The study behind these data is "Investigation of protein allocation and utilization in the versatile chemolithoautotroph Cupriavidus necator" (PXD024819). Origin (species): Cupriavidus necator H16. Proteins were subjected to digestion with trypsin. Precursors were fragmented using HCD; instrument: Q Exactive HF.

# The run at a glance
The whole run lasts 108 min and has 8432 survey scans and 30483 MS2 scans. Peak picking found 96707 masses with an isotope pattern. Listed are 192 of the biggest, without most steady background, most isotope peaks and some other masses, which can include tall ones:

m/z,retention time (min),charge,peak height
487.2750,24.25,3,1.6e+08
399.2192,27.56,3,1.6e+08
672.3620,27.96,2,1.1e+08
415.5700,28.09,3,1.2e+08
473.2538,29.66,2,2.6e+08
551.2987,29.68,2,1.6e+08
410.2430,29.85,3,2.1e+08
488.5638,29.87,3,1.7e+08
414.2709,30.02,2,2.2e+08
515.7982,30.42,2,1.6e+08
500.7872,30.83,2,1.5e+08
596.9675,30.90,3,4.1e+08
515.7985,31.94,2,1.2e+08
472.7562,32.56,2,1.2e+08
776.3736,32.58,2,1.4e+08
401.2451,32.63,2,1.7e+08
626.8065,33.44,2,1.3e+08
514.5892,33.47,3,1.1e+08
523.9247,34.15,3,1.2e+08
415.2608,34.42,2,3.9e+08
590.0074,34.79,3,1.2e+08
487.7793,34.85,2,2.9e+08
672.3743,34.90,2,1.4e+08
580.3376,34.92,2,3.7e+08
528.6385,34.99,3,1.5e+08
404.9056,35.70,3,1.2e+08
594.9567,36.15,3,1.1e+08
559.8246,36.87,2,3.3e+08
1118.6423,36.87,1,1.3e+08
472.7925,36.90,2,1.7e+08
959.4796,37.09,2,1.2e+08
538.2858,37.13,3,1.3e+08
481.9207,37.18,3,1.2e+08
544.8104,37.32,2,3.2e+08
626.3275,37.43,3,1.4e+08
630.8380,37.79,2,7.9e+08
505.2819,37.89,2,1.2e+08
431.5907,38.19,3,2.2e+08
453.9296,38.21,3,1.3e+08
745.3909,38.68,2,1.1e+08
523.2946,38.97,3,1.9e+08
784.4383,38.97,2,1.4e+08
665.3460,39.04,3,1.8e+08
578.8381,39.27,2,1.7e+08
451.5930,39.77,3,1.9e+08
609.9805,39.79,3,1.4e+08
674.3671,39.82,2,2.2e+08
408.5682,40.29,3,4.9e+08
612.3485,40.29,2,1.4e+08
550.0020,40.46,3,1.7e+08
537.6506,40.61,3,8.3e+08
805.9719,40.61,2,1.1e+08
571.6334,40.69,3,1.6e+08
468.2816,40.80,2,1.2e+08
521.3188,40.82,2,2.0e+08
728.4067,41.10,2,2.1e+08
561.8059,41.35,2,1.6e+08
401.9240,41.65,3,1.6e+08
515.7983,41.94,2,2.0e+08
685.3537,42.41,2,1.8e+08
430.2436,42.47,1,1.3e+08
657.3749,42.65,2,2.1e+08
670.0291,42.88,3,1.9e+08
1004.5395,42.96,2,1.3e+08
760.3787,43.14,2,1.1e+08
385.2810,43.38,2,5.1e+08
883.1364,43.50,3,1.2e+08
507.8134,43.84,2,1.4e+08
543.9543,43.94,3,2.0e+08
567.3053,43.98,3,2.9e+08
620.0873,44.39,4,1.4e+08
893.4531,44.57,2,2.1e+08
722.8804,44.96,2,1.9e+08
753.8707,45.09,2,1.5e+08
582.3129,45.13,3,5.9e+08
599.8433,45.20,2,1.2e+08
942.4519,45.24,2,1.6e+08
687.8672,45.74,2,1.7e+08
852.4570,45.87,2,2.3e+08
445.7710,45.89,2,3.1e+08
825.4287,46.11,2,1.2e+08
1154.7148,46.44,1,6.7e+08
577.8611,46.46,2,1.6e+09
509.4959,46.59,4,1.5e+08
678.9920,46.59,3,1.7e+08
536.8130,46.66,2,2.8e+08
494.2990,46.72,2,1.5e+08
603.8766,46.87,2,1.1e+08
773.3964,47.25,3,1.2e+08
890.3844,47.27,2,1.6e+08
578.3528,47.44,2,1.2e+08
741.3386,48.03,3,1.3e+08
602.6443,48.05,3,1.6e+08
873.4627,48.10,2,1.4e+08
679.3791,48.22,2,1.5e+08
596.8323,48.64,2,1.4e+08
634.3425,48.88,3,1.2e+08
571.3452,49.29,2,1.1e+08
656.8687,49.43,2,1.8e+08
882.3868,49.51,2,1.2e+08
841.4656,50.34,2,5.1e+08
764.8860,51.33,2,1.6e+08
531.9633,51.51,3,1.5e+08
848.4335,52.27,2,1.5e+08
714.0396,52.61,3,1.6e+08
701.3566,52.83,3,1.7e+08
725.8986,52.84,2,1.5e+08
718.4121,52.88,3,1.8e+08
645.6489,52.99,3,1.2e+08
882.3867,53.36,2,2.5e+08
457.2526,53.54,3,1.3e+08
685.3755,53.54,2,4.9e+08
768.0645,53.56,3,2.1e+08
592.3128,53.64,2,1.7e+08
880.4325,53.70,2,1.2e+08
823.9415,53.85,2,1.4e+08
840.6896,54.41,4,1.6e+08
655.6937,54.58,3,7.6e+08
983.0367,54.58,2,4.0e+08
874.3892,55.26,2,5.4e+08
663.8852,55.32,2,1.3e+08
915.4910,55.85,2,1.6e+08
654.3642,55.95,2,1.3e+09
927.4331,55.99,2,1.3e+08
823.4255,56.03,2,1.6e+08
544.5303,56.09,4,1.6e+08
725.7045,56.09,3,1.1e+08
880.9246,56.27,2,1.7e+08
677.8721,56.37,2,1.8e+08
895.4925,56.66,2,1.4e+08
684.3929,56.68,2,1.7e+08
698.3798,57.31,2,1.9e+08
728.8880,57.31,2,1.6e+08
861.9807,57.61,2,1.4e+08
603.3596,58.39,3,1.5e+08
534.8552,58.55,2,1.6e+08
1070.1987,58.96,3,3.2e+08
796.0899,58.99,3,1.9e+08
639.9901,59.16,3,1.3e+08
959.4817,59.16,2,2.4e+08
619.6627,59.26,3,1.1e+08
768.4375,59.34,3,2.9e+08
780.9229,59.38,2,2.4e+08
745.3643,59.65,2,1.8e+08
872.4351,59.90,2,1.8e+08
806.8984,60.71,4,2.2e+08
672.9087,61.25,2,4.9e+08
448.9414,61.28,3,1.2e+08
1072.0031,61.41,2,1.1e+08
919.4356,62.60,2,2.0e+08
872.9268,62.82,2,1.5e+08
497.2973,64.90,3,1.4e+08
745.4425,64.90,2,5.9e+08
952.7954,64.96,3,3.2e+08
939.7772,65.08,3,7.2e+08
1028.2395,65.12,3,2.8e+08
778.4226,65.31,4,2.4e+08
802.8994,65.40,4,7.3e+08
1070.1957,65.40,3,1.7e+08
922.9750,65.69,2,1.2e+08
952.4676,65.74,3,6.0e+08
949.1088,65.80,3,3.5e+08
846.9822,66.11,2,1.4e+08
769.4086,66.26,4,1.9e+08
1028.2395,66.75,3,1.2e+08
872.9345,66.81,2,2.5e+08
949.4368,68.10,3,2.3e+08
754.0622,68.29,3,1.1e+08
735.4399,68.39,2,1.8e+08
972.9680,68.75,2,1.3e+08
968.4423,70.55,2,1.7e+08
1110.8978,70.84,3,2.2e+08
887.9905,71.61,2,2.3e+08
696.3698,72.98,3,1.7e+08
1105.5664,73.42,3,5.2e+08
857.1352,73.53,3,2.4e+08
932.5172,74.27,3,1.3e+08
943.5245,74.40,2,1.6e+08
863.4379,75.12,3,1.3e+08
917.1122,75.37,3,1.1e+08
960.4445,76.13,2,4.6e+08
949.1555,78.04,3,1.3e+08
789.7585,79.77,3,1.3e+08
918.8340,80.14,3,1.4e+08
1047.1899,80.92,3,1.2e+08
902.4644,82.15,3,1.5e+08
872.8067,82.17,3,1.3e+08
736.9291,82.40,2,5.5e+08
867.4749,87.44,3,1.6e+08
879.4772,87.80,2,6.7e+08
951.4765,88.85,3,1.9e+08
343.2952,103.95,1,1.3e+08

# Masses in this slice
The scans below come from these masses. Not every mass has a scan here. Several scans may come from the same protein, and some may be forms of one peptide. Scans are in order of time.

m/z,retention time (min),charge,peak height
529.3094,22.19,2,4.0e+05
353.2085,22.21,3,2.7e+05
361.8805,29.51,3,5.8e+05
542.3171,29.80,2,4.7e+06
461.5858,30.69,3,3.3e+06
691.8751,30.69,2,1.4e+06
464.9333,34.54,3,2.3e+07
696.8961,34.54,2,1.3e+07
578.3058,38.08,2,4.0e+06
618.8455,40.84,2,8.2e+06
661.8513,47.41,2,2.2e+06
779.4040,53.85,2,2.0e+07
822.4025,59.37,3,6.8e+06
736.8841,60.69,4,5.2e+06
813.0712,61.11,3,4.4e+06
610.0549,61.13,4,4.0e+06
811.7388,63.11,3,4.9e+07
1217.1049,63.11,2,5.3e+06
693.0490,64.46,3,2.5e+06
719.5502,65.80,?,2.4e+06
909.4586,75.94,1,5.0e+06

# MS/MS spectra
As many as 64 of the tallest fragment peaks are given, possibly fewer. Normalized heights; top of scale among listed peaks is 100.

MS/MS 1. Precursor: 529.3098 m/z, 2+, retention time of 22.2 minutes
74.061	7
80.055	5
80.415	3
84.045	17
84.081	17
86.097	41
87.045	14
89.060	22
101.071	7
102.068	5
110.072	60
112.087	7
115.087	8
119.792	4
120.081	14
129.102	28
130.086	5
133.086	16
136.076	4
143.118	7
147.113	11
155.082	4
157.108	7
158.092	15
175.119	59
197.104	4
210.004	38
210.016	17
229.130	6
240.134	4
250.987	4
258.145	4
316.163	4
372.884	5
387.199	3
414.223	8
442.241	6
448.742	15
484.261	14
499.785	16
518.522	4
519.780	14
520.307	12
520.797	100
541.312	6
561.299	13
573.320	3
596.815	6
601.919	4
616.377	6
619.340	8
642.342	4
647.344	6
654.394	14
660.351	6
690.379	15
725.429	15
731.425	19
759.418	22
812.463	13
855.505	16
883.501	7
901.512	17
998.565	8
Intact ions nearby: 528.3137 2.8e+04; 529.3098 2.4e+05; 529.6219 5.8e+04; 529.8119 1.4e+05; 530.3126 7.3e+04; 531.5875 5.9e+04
Possible peptides:
- RGVEVLASAR (99%)
Interpreted peaks: 175.119 y1; 616.377 y6; 901.512 y9; 442.241 b4; 541.312 b5; 654.394 b6; 725.429 b7; 812.463 b8; 883.501 b9; 157.108 y1-18; 158.092 y1-17; 229.130 y2-17; 316.163 y3-17; 387.199 y4-17; 197.104 b2-17; 855.505 a9; 520.307 parent-18^2+; 520.797 parent-17^2+; 84.045 immonium E-18; 86.097 immonium L/I; 112.087 immonium R-17
Further peaks fit a co-eluting peptide: RGLMTTVHAATATQK, charge 3, m/z 529.29; its peaks: 147.113 y1; 619.340 y6; 660.351 b6; 690.379 y7; 759.418 b7

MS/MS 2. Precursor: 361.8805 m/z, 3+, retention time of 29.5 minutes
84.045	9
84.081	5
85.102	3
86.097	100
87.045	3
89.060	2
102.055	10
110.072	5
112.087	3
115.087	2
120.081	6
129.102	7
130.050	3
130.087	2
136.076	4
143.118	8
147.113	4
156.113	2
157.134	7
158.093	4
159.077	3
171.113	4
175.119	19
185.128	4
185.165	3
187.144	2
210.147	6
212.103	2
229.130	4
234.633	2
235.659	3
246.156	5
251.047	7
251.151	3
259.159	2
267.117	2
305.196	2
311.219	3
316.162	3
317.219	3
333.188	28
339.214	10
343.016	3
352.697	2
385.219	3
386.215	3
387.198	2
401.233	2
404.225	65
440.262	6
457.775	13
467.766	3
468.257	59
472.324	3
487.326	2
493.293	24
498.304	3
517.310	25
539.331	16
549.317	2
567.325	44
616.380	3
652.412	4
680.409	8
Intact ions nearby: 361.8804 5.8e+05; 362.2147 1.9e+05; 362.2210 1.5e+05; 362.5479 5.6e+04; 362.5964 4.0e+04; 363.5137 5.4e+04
Against scan 1, this peptide measures about 26.01 Da heavier. Recurring here: scan 1's y1 and y6. Shifted by that mass: that scan's b4 to 468.257, b5 to 567.325, b6 to 680.409.
Possible peptides:
- (+26)-RGVEVLASAR (85%)
Interpreted peaks: 175.119 y1; 246.156 y2; 333.188 y3; 404.225 y4; 517.310 y5; 259.159 y5^2+; 616.380 y6; 339.214 b3; 468.257 b4; 234.633 b4^2+; 567.325 b5; 680.409 b6; 158.093 y1-17; 229.130 y2-17; 316.162 y3-17; 386.215 y4-18; 387.198 y4-17; 549.317 b5-18; 311.219 a3; 440.262 a4; 539.331 a5; 652.412 a6; 157.134 internal LA-28; 159.077 internal AS; 185.128 internal LA; 84.045 immonium E-18; 86.097 immonium L/I; 102.055 immonium E; 112.087 immonium R-17

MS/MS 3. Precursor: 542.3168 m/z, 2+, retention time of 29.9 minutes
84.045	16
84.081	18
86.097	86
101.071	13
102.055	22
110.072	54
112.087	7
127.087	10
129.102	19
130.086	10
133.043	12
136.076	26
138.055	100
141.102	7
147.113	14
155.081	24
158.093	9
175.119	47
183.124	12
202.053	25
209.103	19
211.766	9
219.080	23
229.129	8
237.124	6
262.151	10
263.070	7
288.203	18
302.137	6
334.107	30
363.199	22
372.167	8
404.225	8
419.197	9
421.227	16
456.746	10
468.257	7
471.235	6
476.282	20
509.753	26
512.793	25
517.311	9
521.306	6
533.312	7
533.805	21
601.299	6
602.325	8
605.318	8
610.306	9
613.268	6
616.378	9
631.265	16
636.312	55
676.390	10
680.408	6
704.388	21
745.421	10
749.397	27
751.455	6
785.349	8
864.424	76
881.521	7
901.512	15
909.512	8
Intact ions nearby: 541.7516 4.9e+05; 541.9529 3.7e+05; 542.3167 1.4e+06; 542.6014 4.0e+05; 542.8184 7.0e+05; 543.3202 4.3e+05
The same neutral mass as scan 2, in a different charge state and at about the same time. Recurring here: that scan's b4, b6, y1, y4, y5 and y6.
Possible peptides:
- (+26)-RGVEVLASAR (85%)
Interpreted peaks: 175.119 y1; 404.225 y4; 517.311 y5; 616.378 y6; 745.421 y7; 901.512 y9; 183.124 b1; 468.257 b4; 680.408 b6; 909.512 b9; 158.093 y1-17; 229.129 y2-17; 881.521 a9; 533.312 parent-18^2+; 533.805 parent-17^2+; 84.045 immonium E-18; 86.097 immonium L/I; 102.055 immonium E; 112.087 immonium R-17

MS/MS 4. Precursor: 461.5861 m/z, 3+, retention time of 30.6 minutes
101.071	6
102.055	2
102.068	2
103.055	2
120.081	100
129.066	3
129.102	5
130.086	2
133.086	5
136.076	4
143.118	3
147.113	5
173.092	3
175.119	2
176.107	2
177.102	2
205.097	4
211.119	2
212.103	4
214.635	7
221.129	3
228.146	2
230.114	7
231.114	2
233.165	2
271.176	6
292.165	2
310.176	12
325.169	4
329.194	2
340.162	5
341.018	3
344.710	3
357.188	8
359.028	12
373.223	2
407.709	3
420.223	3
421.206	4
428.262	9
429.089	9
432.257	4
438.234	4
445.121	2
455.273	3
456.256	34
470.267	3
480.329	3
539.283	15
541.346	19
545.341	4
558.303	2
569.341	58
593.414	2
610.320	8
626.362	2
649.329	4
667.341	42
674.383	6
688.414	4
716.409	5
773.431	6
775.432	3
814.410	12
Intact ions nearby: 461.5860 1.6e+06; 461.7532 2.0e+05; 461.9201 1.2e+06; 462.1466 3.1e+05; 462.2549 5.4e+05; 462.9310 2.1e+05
Possible peptides:
- AREVLFGATQYK (99%)
Interpreted peaks: 147.113 y1; 310.176 y2; 438.234 y3; 539.283 y4; 610.320 y5; 667.341 y6; 814.410 y7; 407.709 y7^2+; 228.146 b2; 357.188 b3; 456.256 b4; 569.341 b5; 716.409 b6; 773.431 b7; 129.102 y1-18; 130.086 y1-17; 292.165 y2-18; 420.223 y3-18; 421.206 y3-17; 649.329 y6-18; 325.169 y6-18^2+; 211.119 b2-17; 340.162 b3-17; 329.194 a3; 428.262 a4; 541.346 a5; 688.414 a6; 129.066 internal GA; 173.092 internal AT; 177.102 internal FG-28; 205.097 internal FG; 212.103 internal TQ-18; 230.114 internal TQ; 101.071 immonium Q; 102.055 immonium E; 120.081 immonium F; 136.076 immonium Y

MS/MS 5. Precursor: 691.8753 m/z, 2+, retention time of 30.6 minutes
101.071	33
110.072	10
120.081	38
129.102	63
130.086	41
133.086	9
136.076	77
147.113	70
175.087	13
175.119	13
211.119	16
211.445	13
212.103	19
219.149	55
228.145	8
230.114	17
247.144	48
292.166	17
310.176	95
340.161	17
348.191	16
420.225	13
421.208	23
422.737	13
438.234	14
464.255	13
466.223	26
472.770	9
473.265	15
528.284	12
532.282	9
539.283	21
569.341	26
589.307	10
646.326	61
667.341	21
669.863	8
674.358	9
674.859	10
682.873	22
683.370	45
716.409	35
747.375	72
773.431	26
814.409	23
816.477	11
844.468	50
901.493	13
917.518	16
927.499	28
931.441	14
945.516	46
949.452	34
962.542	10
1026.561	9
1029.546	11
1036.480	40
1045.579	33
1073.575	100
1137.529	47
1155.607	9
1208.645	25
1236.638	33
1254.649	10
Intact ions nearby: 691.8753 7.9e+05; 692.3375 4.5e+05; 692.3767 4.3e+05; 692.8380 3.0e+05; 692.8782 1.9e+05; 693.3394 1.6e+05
The same neutral mass as scan 4, at another charge and at about the same time. Recurring here: scan 4's b6, b7, y1, y2, y3, y4, y6 and y7.
Possible peptides:
- AREVLFGATQYK (99%)
Interpreted peaks: 147.113 y1; 310.176 y2; 438.234 y3; 539.283 y4; 667.341 y6; 814.409 y7; 927.499 y8; 464.255 y8^2+; 1026.561 y9; 1155.607 y10; 228.145 b2; 569.341 b5; 716.409 b6; 773.431 b7; 844.468 b8; 422.737 b8^2+; 945.516 b9; 473.265 b9^2+; 1073.575 b10; 1236.638 b11; 129.102 y1-18; 130.086 y1-17; 292.166 y2-18; 420.225 y3-18; 421.208 y3-17; 211.119 b2-17; 340.161 b3-17; 528.284 b10-18^2+; 816.477 a8; 917.518 a9; 1045.579 a10; 1208.645 a11; 682.873 parent-18^2+; 212.103 internal TQ-18; 230.114 internal TQ; 101.071 immonium Q; 120.081 immonium F; 136.076 immonium Y

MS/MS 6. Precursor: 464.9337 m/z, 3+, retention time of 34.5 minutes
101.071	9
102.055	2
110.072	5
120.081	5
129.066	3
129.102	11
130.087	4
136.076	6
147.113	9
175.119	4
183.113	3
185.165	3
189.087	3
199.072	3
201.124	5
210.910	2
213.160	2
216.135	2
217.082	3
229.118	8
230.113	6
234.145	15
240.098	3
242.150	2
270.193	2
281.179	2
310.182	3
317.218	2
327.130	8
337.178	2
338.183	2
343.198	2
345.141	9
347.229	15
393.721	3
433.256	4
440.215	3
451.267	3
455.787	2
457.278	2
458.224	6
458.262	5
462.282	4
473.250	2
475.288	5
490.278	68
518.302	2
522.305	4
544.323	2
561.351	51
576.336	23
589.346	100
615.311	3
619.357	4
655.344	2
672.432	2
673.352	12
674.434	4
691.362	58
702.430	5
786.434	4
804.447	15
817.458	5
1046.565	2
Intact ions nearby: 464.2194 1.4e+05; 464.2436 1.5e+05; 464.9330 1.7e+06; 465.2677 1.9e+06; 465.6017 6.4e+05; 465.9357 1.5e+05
Possible peptides:
- RLYGVIDTQLSK (99%)
Interpreted peaks: 147.113 y1; 234.145 y2; 347.229 y3; 475.288 y4; 576.336 y5; 691.362 y6; 804.447 y7; 270.193 b2; 433.256 b3; 490.278 b4; 589.346 b5; 702.430 b6; 817.458 b7; 1046.565 b9; 129.102 y1-18; 130.087 y1-17; 216.135 y2-18; 457.278 y4-18; 458.262 y4-17; 673.352 y6-18; 337.178 y6-18^2+; 786.434 y7-18; 393.721 y7-18^2+; 473.250 b4-17; 462.282 a4; 561.351 a5; 674.434 a6; 183.113 internal LS-18; 185.165 internal VI-28; 189.087 internal DT-28; 199.072 internal DT-18; 201.124 internal LS; 213.160 internal VI; 217.082 internal DT; 229.118 internal ID; 230.113 internal TQ; 242.150 internal QL; 327.130 internal DTQ-18; 343.198 internal TQL; 345.141 internal DTQ; 458.224 internal IDTQ; 101.071 immonium Q; 136.076 immonium Y

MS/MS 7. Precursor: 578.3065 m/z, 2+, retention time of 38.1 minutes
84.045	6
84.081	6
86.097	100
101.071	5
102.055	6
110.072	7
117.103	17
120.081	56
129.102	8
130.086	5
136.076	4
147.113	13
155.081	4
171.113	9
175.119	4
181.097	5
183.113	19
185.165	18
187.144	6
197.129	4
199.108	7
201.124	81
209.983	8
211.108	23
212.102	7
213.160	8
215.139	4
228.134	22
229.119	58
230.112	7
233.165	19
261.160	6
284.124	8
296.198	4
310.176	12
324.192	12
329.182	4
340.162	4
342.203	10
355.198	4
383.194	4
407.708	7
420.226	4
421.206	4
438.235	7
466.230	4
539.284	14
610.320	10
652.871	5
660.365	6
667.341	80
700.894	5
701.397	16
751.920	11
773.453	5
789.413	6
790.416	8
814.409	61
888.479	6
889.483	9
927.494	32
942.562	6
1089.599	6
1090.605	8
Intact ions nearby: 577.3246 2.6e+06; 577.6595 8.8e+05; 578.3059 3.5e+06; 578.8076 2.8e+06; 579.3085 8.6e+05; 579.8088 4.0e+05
Relative to scan 5, this peptide measures about 227.14 Da lighter. Shared peaks include scan 5's y1, y2, y3, y4, y6, y7 and y8. Shifted by that mass: that scan's b5 to 342.203 (b3 here).
Possible peptides:
- EVLFGATQYK (99%)
Interpreted peaks: 147.113 y1; 310.176 y2; 438.235 y3; 539.284 y4; 610.320 y5; 667.341 y6; 814.409 y7; 407.708 y7^2+; 927.494 y8; 229.119 b2; 342.203 b3; 129.102 y1-18; 130.086 y1-17; 420.226 y3-18; 421.206 y3-17; 211.108 b2-18; 324.192 b3-18; 102.055 a1; 201.124 a2; 185.165 internal VL-28; 212.102 internal TQ-18; 213.160 internal VL; 230.112 internal TQ; 233.165 internal LF-28; 261.160 internal LF; 84.045 immonium E-18; 84.081 immonium K-17; 86.097 immonium L/I; 101.071 immonium Q; 120.081 immonium F; 136.076 immonium Y

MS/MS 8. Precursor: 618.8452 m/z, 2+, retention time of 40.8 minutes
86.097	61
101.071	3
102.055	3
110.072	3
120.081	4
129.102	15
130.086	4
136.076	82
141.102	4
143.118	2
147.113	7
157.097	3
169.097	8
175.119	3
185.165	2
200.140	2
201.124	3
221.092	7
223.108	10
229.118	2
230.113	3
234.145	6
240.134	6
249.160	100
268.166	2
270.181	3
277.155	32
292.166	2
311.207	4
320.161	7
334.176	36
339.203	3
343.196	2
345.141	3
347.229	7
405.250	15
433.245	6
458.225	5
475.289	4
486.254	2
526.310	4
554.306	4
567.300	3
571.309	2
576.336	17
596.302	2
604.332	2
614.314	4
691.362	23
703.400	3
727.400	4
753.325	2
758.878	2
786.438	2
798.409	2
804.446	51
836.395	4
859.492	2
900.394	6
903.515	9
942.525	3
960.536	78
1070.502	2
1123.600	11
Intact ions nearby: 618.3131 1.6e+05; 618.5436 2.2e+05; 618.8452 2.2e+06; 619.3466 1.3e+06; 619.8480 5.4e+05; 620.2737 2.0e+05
Relative to scan 6, this peptide measures about 156.10 Da lighter. The peaks in common include scan 6's y1, y2, y3, y4, y5, y6 and y7. Moved by the same mass: scan 6's b3 to 277.155 (b2 here), b4 to 334.176 (b3 here), b5 to 433.245 (b4 here).
Possible peptides:
- LYGVIDTQLSK (99%)
Interpreted peaks: 147.113 y1; 234.145 y2; 347.229 y3; 475.289 y4; 576.336 y5; 691.362 y6; 804.446 y7; 903.515 y8; 960.536 y9; 1123.600 y10; 277.155 b2; 334.176 b3; 433.245 b4; 129.102 y1-18; 130.086 y1-17; 786.438 y7-18; 942.525 y9-18; 249.160 a2; 405.250 a4; 157.097 internal GV; 201.124 internal LS; 221.092 internal YG; 229.118 internal ID; 230.113 internal TQ; 270.181 internal GVI; 320.161 internal YGV; 343.196 internal TQL; 345.141 internal DTQ; 458.225 internal IDTQ; 86.097 immonium L/I; 101.071 immonium Q; 136.076 immonium Y
Further peaks fit a co-eluting peptide: RLDLEGNEAGVVSLADAK, charge 3, m/z 619.66; its peaks: 604.332 y6; 703.400 y7; 798.409 b7; 859.492 y9

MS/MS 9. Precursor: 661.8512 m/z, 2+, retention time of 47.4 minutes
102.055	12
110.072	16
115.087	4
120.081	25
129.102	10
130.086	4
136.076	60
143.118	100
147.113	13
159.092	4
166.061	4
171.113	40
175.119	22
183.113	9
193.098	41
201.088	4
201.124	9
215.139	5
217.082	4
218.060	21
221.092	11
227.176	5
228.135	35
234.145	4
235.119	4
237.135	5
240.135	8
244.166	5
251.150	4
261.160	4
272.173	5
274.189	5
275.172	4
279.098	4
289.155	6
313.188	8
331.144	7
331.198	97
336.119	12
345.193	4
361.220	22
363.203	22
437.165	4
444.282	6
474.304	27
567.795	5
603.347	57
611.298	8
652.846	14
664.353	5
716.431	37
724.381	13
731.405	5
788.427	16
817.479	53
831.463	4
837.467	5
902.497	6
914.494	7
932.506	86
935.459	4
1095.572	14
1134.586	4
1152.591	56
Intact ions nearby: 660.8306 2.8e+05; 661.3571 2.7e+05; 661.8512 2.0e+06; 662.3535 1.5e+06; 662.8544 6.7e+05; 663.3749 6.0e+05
Possible peptides:
- GLGYDTLELSVR (99%)
Interpreted peaks: 175.119 y1; 274.189 y2; 361.220 y3; 474.304 y4; 603.347 y5; 716.431 y6; 817.479 y7; 932.506 y8; 1095.572 y9; 1152.591 y10; 171.113 b2; 228.135 b3; 914.494 y8-18; 1134.586 y10-18; 567.795 y10-18^2+; 143.118 a2; 652.846 parent-18^2+; 183.113 internal LS-18; 193.098 internal GY-28; 201.124 internal LS; 215.139 internal TL; 217.082 internal DT; 221.092 internal GY; 279.098 internal YD; 336.119 internal GYD; 437.165 internal GYDT; 102.055 immonium E; 136.076 immonium Y

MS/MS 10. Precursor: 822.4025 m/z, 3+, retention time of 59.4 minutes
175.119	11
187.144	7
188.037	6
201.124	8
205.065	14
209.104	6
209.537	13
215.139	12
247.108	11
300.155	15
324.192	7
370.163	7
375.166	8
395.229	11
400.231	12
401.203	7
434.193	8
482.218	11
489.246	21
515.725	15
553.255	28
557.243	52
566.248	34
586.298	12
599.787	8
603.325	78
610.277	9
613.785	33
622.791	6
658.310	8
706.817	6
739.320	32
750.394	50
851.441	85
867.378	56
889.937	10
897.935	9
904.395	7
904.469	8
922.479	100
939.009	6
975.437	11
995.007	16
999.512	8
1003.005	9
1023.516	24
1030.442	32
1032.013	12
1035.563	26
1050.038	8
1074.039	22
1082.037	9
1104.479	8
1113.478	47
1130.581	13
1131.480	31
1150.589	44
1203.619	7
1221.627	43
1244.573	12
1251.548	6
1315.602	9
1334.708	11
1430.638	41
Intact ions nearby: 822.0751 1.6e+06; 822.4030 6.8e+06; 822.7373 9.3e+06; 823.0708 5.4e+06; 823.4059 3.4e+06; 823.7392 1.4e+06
Possible peptides:
- HAC(cam)LAGEQYTIADIATFPW(diox)LR (85%)
Interpreted peaks: 175.119 y1; 603.325 y4; 750.394 y5; 851.441 y6; 922.479 y7; 1035.563 y8; 1150.589 y9; 1221.627 y10; 1334.708 y11; 209.104 b2; 482.218 b4; 553.255 b5; 610.277 b6; 739.320 b7; 370.163 b7^2+; 867.378 b8; 434.193 b8^2+; 1030.442 b9; 515.725 b9^2+; 1131.480 b10; 566.248 b10^2+; 1244.573 b11; 622.791 b11^2+; 1315.602 b12; 658.310 b12^2+; 1430.638 b13; 489.246 y3-17; 586.298 y4-17; 904.469 y7-18; 1203.619 y10-18; 1113.478 b10-18; 557.243 b10-18^2+; 613.785 b11-18^2+; 706.817 b13-18^2+; 187.144 internal TI-28; 215.139 internal TI; 300.155 internal IAD; 401.203 internal TIAD

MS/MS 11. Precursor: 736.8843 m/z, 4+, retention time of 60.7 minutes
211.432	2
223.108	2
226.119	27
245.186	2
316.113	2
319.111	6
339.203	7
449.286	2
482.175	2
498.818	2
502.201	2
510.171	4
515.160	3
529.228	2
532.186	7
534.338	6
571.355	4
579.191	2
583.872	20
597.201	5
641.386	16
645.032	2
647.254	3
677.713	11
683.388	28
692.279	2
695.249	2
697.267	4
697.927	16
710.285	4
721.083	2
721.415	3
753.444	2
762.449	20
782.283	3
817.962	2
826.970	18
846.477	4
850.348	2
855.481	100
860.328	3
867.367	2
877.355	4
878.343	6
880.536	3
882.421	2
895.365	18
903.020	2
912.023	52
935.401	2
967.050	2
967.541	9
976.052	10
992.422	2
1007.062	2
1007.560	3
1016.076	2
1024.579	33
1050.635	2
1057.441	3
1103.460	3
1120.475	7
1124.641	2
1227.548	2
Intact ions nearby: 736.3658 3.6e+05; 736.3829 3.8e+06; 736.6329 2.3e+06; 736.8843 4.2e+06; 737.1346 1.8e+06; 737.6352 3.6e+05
Possible peptides: no reliable match

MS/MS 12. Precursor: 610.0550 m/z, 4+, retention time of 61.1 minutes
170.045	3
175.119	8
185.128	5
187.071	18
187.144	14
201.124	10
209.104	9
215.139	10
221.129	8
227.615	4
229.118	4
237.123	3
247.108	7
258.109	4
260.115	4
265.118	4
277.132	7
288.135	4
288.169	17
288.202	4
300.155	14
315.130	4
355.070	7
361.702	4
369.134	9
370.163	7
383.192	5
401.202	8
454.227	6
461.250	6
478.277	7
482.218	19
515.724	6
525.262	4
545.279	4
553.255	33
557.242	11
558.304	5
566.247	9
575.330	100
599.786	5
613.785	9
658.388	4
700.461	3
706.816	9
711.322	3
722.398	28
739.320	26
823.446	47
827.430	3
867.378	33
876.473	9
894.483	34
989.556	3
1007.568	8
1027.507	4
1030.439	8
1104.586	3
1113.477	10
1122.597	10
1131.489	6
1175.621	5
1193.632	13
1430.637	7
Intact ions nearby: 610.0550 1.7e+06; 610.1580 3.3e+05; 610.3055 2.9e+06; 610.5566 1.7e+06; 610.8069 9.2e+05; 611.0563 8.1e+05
Relative to scan 10, this peptide measures about 27.99 Da lighter. Recurring here: that scan's b7^2+, b8, b9, b9^2+, b10, b10^2+, b13 and y1. Moved by the same mass: scan 10's y4 to 575.330, y5 to 722.398, y6 to 823.446, y7 to 894.483, y8 to 1007.568.
Possible peptides:
- HAC(cam)LAGEQYTIADIATFPW(kyn)LR (90%)
Interpreted peaks: 175.119 y1; 288.202 y2; 478.277 y3; 575.330 y4; 288.169 y4^2+; 722.398 y5; 361.702 y5^2+; 823.446 y6; 894.483 y7; 1007.568 y8; 1122.597 y9; 1193.632 y10; 209.104 b2; 369.134 b3; 482.218 b4; 553.255 b5; 277.132 b5^2+; 739.320 b7; 370.163 b7^2+; 867.378 b8; 1030.439 b9; 515.724 b9^2+; 1131.489 b10; 566.247 b10^2+; 1430.637 b13; 461.250 y3-17; 558.304 y4-17; 876.473 y7-18; 989.556 y8-18; 1104.586 y9-18; 1175.621 y10-18; 1113.477 b10-18; 557.242 b10-18^2+; 613.785 b11-18^2+; 706.816 b13-18^2+; 454.227 a4; 525.262 a5; 711.322 a7; 185.128 internal LA; 187.071 internal GE; 187.144 internal TI-28; 201.124 internal DI-28; 215.139 internal TI; 229.118 internal DI; 237.123 internal YT-28; 247.108 internal YT-18; 258.109 internal EQ; 265.118 internal YT; 288.135 internal PW(kyn); 300.155 internal IAD; 315.130 internal GEQ; 401.202 internal TIAD

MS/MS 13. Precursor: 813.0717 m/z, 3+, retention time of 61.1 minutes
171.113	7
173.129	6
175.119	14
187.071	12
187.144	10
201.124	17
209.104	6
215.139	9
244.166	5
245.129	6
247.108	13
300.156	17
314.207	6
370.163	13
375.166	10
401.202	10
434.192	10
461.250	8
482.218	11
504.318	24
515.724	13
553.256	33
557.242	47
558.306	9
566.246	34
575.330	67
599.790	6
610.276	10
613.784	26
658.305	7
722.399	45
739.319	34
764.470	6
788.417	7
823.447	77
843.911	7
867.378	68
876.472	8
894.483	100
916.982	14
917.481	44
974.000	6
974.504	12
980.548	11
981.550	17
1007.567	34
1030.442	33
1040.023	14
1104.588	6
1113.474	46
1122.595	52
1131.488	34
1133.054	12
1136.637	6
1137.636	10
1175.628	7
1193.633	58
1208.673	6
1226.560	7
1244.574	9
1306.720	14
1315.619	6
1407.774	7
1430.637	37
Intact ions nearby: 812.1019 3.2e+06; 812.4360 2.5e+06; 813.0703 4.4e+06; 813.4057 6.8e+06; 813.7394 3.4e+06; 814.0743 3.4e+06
The same neutral mass as scan 12, at another charge and at about the same time. Recurring here: that scan's y1, y4, y5, y6, y7, y8, y9 and y10.
Possible peptides:
- HAC(cam)LAGEQYTIADIATFPW(kyn)LR (85%)
Interpreted peaks: 175.119 y1; 575.330 y4; 722.399 y5; 823.447 y6; 894.483 y7; 1007.567 y8; 1122.595 y9; 1193.633 y10; 1306.720 y11; 1407.774 y12; 209.104 b2; 482.218 b4; 553.256 b5; 610.276 b6; 739.319 b7; 370.163 b7^2+; 867.378 b8; 434.192 b8^2+; 1030.442 b9; 515.724 b9^2+; 1131.488 b10; 566.246 b10^2+; 1244.574 b11; 1315.619 b12; 658.305 b12^2+; 1430.637 b13; 461.250 y3-17; 558.306 y4-17; 876.472 y7-18; 1104.588 y9-18; 1175.628 y10-18; 1113.474 b10-18; 557.242 b10-18^2+; 1226.560 b11-18; 613.784 b11-18^2+; 187.071 internal GE; 187.144 internal TI-28; 215.139 internal TI; 245.129 internal FP; 300.156 internal IAD; 401.202 internal TIAD

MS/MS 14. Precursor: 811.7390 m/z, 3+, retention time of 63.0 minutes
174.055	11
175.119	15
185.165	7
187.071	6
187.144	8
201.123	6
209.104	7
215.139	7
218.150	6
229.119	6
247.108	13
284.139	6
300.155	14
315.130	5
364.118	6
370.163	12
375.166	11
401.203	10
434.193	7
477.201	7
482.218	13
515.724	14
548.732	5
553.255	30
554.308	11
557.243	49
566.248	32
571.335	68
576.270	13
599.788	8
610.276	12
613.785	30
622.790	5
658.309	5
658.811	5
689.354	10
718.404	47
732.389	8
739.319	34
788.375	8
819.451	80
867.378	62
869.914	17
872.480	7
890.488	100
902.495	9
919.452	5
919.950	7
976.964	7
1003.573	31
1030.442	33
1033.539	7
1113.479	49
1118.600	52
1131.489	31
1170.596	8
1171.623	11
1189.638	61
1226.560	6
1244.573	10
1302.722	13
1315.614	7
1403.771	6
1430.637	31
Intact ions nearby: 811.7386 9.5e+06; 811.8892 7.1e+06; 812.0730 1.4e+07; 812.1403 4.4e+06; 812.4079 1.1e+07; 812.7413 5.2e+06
Compared with scan 12, this peptide measures about 4.00 Da lighter. The peaks in common include scan 12's b7^2+, b8, b9, b9^2+, b10, b10^2+, b13 and y1. Shifted by that mass: scan 12's y4 to 571.335, y5 to 718.404, y6 to 819.451, y7 to 890.488, y8 to 1003.573.
Possible peptides:
- HAC(cam)LAGEQYTIADIATFPWLR (99%)
Interpreted peaks: 175.119 y1; 571.335 y4; 718.404 y5; 819.451 y6; 890.488 y7; 1003.573 y8; 1118.600 y9; 1189.638 y10; 1302.722 y11; 1403.771 y12; 209.104 b2; 482.218 b4; 553.255 b5; 610.276 b6; 739.319 b7; 370.163 b7^2+; 867.378 b8; 434.193 b8^2+; 1030.442 b9; 515.724 b9^2+; 1131.489 b10; 566.248 b10^2+; 1244.573 b11; 622.790 b11^2+; 1315.614 b12; 658.309 b12^2+; 1430.637 b13; 554.308 y4-17; 872.480 y7-18; 1171.623 y10-18; 1113.479 b10-18; 557.243 b10-18^2+; 1226.560 b11-18; 613.785 b11-18^2+; 187.071 internal GE; 187.144 internal TI-28; 201.123 internal DI-28; 215.139 internal TI; 229.119 internal DI; 284.139 internal PW; 300.155 internal IAD; 315.130 internal GEQ; 401.203 internal TIAD; 658.811 b12^2+ M+1

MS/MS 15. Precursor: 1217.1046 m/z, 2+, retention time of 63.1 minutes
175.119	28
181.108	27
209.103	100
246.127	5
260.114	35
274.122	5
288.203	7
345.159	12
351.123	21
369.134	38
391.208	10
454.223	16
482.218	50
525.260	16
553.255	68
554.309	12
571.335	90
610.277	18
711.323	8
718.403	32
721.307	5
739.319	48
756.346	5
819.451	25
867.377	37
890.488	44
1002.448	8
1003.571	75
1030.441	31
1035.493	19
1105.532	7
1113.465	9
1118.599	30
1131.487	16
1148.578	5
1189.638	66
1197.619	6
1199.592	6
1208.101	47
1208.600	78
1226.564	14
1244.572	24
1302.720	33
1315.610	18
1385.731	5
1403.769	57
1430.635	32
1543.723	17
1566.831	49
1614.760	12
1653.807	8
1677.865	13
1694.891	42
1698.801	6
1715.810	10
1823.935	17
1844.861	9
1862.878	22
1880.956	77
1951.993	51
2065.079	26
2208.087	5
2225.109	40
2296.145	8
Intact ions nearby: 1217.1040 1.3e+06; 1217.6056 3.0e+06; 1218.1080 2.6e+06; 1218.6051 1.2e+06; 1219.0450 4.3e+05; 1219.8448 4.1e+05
Same neutral mass as scan 14, in a different charge state and at about the same time. Recurring here: scan 14's y5, y6, y7, y8, y9, y10, y11 and y12.
Possible peptides:
- HAC(cam)LAGEQYTIADIATFPWLR (99%)
Interpreted peaks: 175.119 y1; 288.203 y2; 571.335 y4; 718.403 y5; 819.451 y6; 890.488 y7; 1003.571 y8; 1118.599 y9; 1189.638 y10; 1302.720 y11; 1403.769 y12; 1566.831 y13; 1694.891 y14; 1823.935 y15; 1880.956 y16; 1951.993 y17; 2065.079 y18; 2225.109 y19; 2296.145 y20; 1148.578 y20^2+; 209.103 b2; 369.134 b3; 482.218 b4; 553.255 b5; 610.277 b6; 739.319 b7; 867.377 b8; 1030.441 b9; 1131.487 b10; 1244.572 b11; 1315.610 b12; 1430.635 b13; 1543.723 b14; 1614.760 b15; 1715.810 b16; 1862.878 b17; 554.309 y4-17; 1677.865 y14-17; 2208.087 y19-17; 351.123 b3-18; 721.307 b7-18; 1226.564 b11-18; 1844.861 b17-18; 181.108 a2; 454.223 a4; 525.260 a5; 711.323 a7; 1002.448 a9; 1208.101 parent-18^2+; 1208.600 parent-17^2+; 246.127 internal C(cam)L-28; 274.122 internal C(cam)L; 345.159 internal AC(cam)L

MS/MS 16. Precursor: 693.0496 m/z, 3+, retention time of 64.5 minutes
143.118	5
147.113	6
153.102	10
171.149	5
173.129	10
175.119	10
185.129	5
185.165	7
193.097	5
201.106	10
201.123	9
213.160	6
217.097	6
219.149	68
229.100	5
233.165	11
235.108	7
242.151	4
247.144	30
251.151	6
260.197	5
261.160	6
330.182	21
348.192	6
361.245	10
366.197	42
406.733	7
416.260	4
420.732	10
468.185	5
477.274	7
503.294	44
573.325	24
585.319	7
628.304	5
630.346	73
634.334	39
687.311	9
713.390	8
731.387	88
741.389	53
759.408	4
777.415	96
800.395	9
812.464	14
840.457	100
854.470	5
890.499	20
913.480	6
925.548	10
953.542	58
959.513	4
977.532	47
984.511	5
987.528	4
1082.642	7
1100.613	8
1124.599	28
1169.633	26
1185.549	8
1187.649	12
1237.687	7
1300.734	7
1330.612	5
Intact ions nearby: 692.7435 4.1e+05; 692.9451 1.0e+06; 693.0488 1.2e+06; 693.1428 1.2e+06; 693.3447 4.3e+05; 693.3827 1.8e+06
Possible peptides:
- VARDEGLVLFSLFGPDTLK (99%)
Interpreted peaks: 147.113 y1; 260.197 y2; 361.245 y3; 573.325 y5; 630.346 y6; 777.415 y7; 890.499 y8; 977.532 y9; 1124.599 y10; 1237.687 y11; 628.304 b6; 741.389 b7; 840.457 b8; 420.732 b8^2+; 953.542 b9; 477.274 b9^2+; 1100.613 b10; 1187.649 b11; 1300.734 b12; 759.408 y7-18; 959.513 y9-18; 153.102 b2-18; 1169.633 b11-18; 585.319 b11-18^2+; 143.118 a2; 713.390 a7; 812.464 a8; 925.548 a9; 173.129 internal SL-28; 185.165 internal LV-28; 201.123 internal SL; 213.160 internal LV; 217.097 internal FS-18; 233.165 internal LF-28; 235.108 internal FS; 261.160 internal LF; 330.182 internal LFS-18; 348.192 internal LFS

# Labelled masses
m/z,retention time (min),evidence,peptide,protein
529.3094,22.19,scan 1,RGVEVLASAR,Glutathione S-transferase (Q0KCP0)
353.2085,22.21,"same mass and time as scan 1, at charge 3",RGVEVLASAR,Glutathione S-transferase (Q0KCP0)
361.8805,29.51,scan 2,(+26)-RGVEVLASAR,Glutathione S-transferase (Q0KCP0)
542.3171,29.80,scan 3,(+26)-RGVEVLASAR,Glutathione S-transferase (Q0KCP0)
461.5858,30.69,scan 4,AREVLFGATQYK,Glutathione S-transferase (Q0KCP0)
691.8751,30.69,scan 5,AREVLFGATQYK,Glutathione S-transferase (Q0KCP0)
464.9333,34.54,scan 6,RLYGVIDTQLSK,Glutathione S-transferase (Q0KCP0)
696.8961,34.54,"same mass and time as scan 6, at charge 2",RLYGVIDTQLSK,Glutathione S-transferase (Q0KCP0)
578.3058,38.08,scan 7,EVLFGATQYK,Glutathione S-transferase (Q0KCP0)
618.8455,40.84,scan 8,LYGVIDTQLSK,Glutathione S-transferase (Q0KCP0)
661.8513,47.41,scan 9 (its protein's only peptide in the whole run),GLGYDTLELSVR,rsgA (rests on one peptide)
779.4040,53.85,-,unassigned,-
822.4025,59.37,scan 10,HAC(cam)LAGEQYTIADIATFPW(diox)LR,Glutathione S-transferase (Q0KCP0)
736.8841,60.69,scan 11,unassigned,-
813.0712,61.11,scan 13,HAC(cam)LAGEQYTIADIATFPW(kyn)LR,Glutathione S-transferase (Q0KCP0)
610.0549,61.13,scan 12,HAC(cam)LAGEQYTIADIATFPW(kyn)LR,Glutathione S-transferase (Q0KCP0)
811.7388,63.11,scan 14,HAC(cam)LAGEQYTIADIATFPWLR,Glutathione S-transferase (Q0KCP0)
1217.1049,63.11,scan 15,HAC(cam)LAGEQYTIADIATFPWLR,Glutathione S-transferase (Q0KCP0)
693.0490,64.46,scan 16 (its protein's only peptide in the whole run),VARDEGLVLFSLFGPDTLK,bioC (rests on one peptide)
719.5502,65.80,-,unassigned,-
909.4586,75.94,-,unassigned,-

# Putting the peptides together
- Scans 1, 2, 3, 4, 5, 6, 7, 8, 10, 12, 13, 14 and 15: 6 peptides of Glutathione S-transferase (H16_A1090, Q0KCP0). These scans cover residues 138-170, 200-209 and 217-228 of its 230 residues.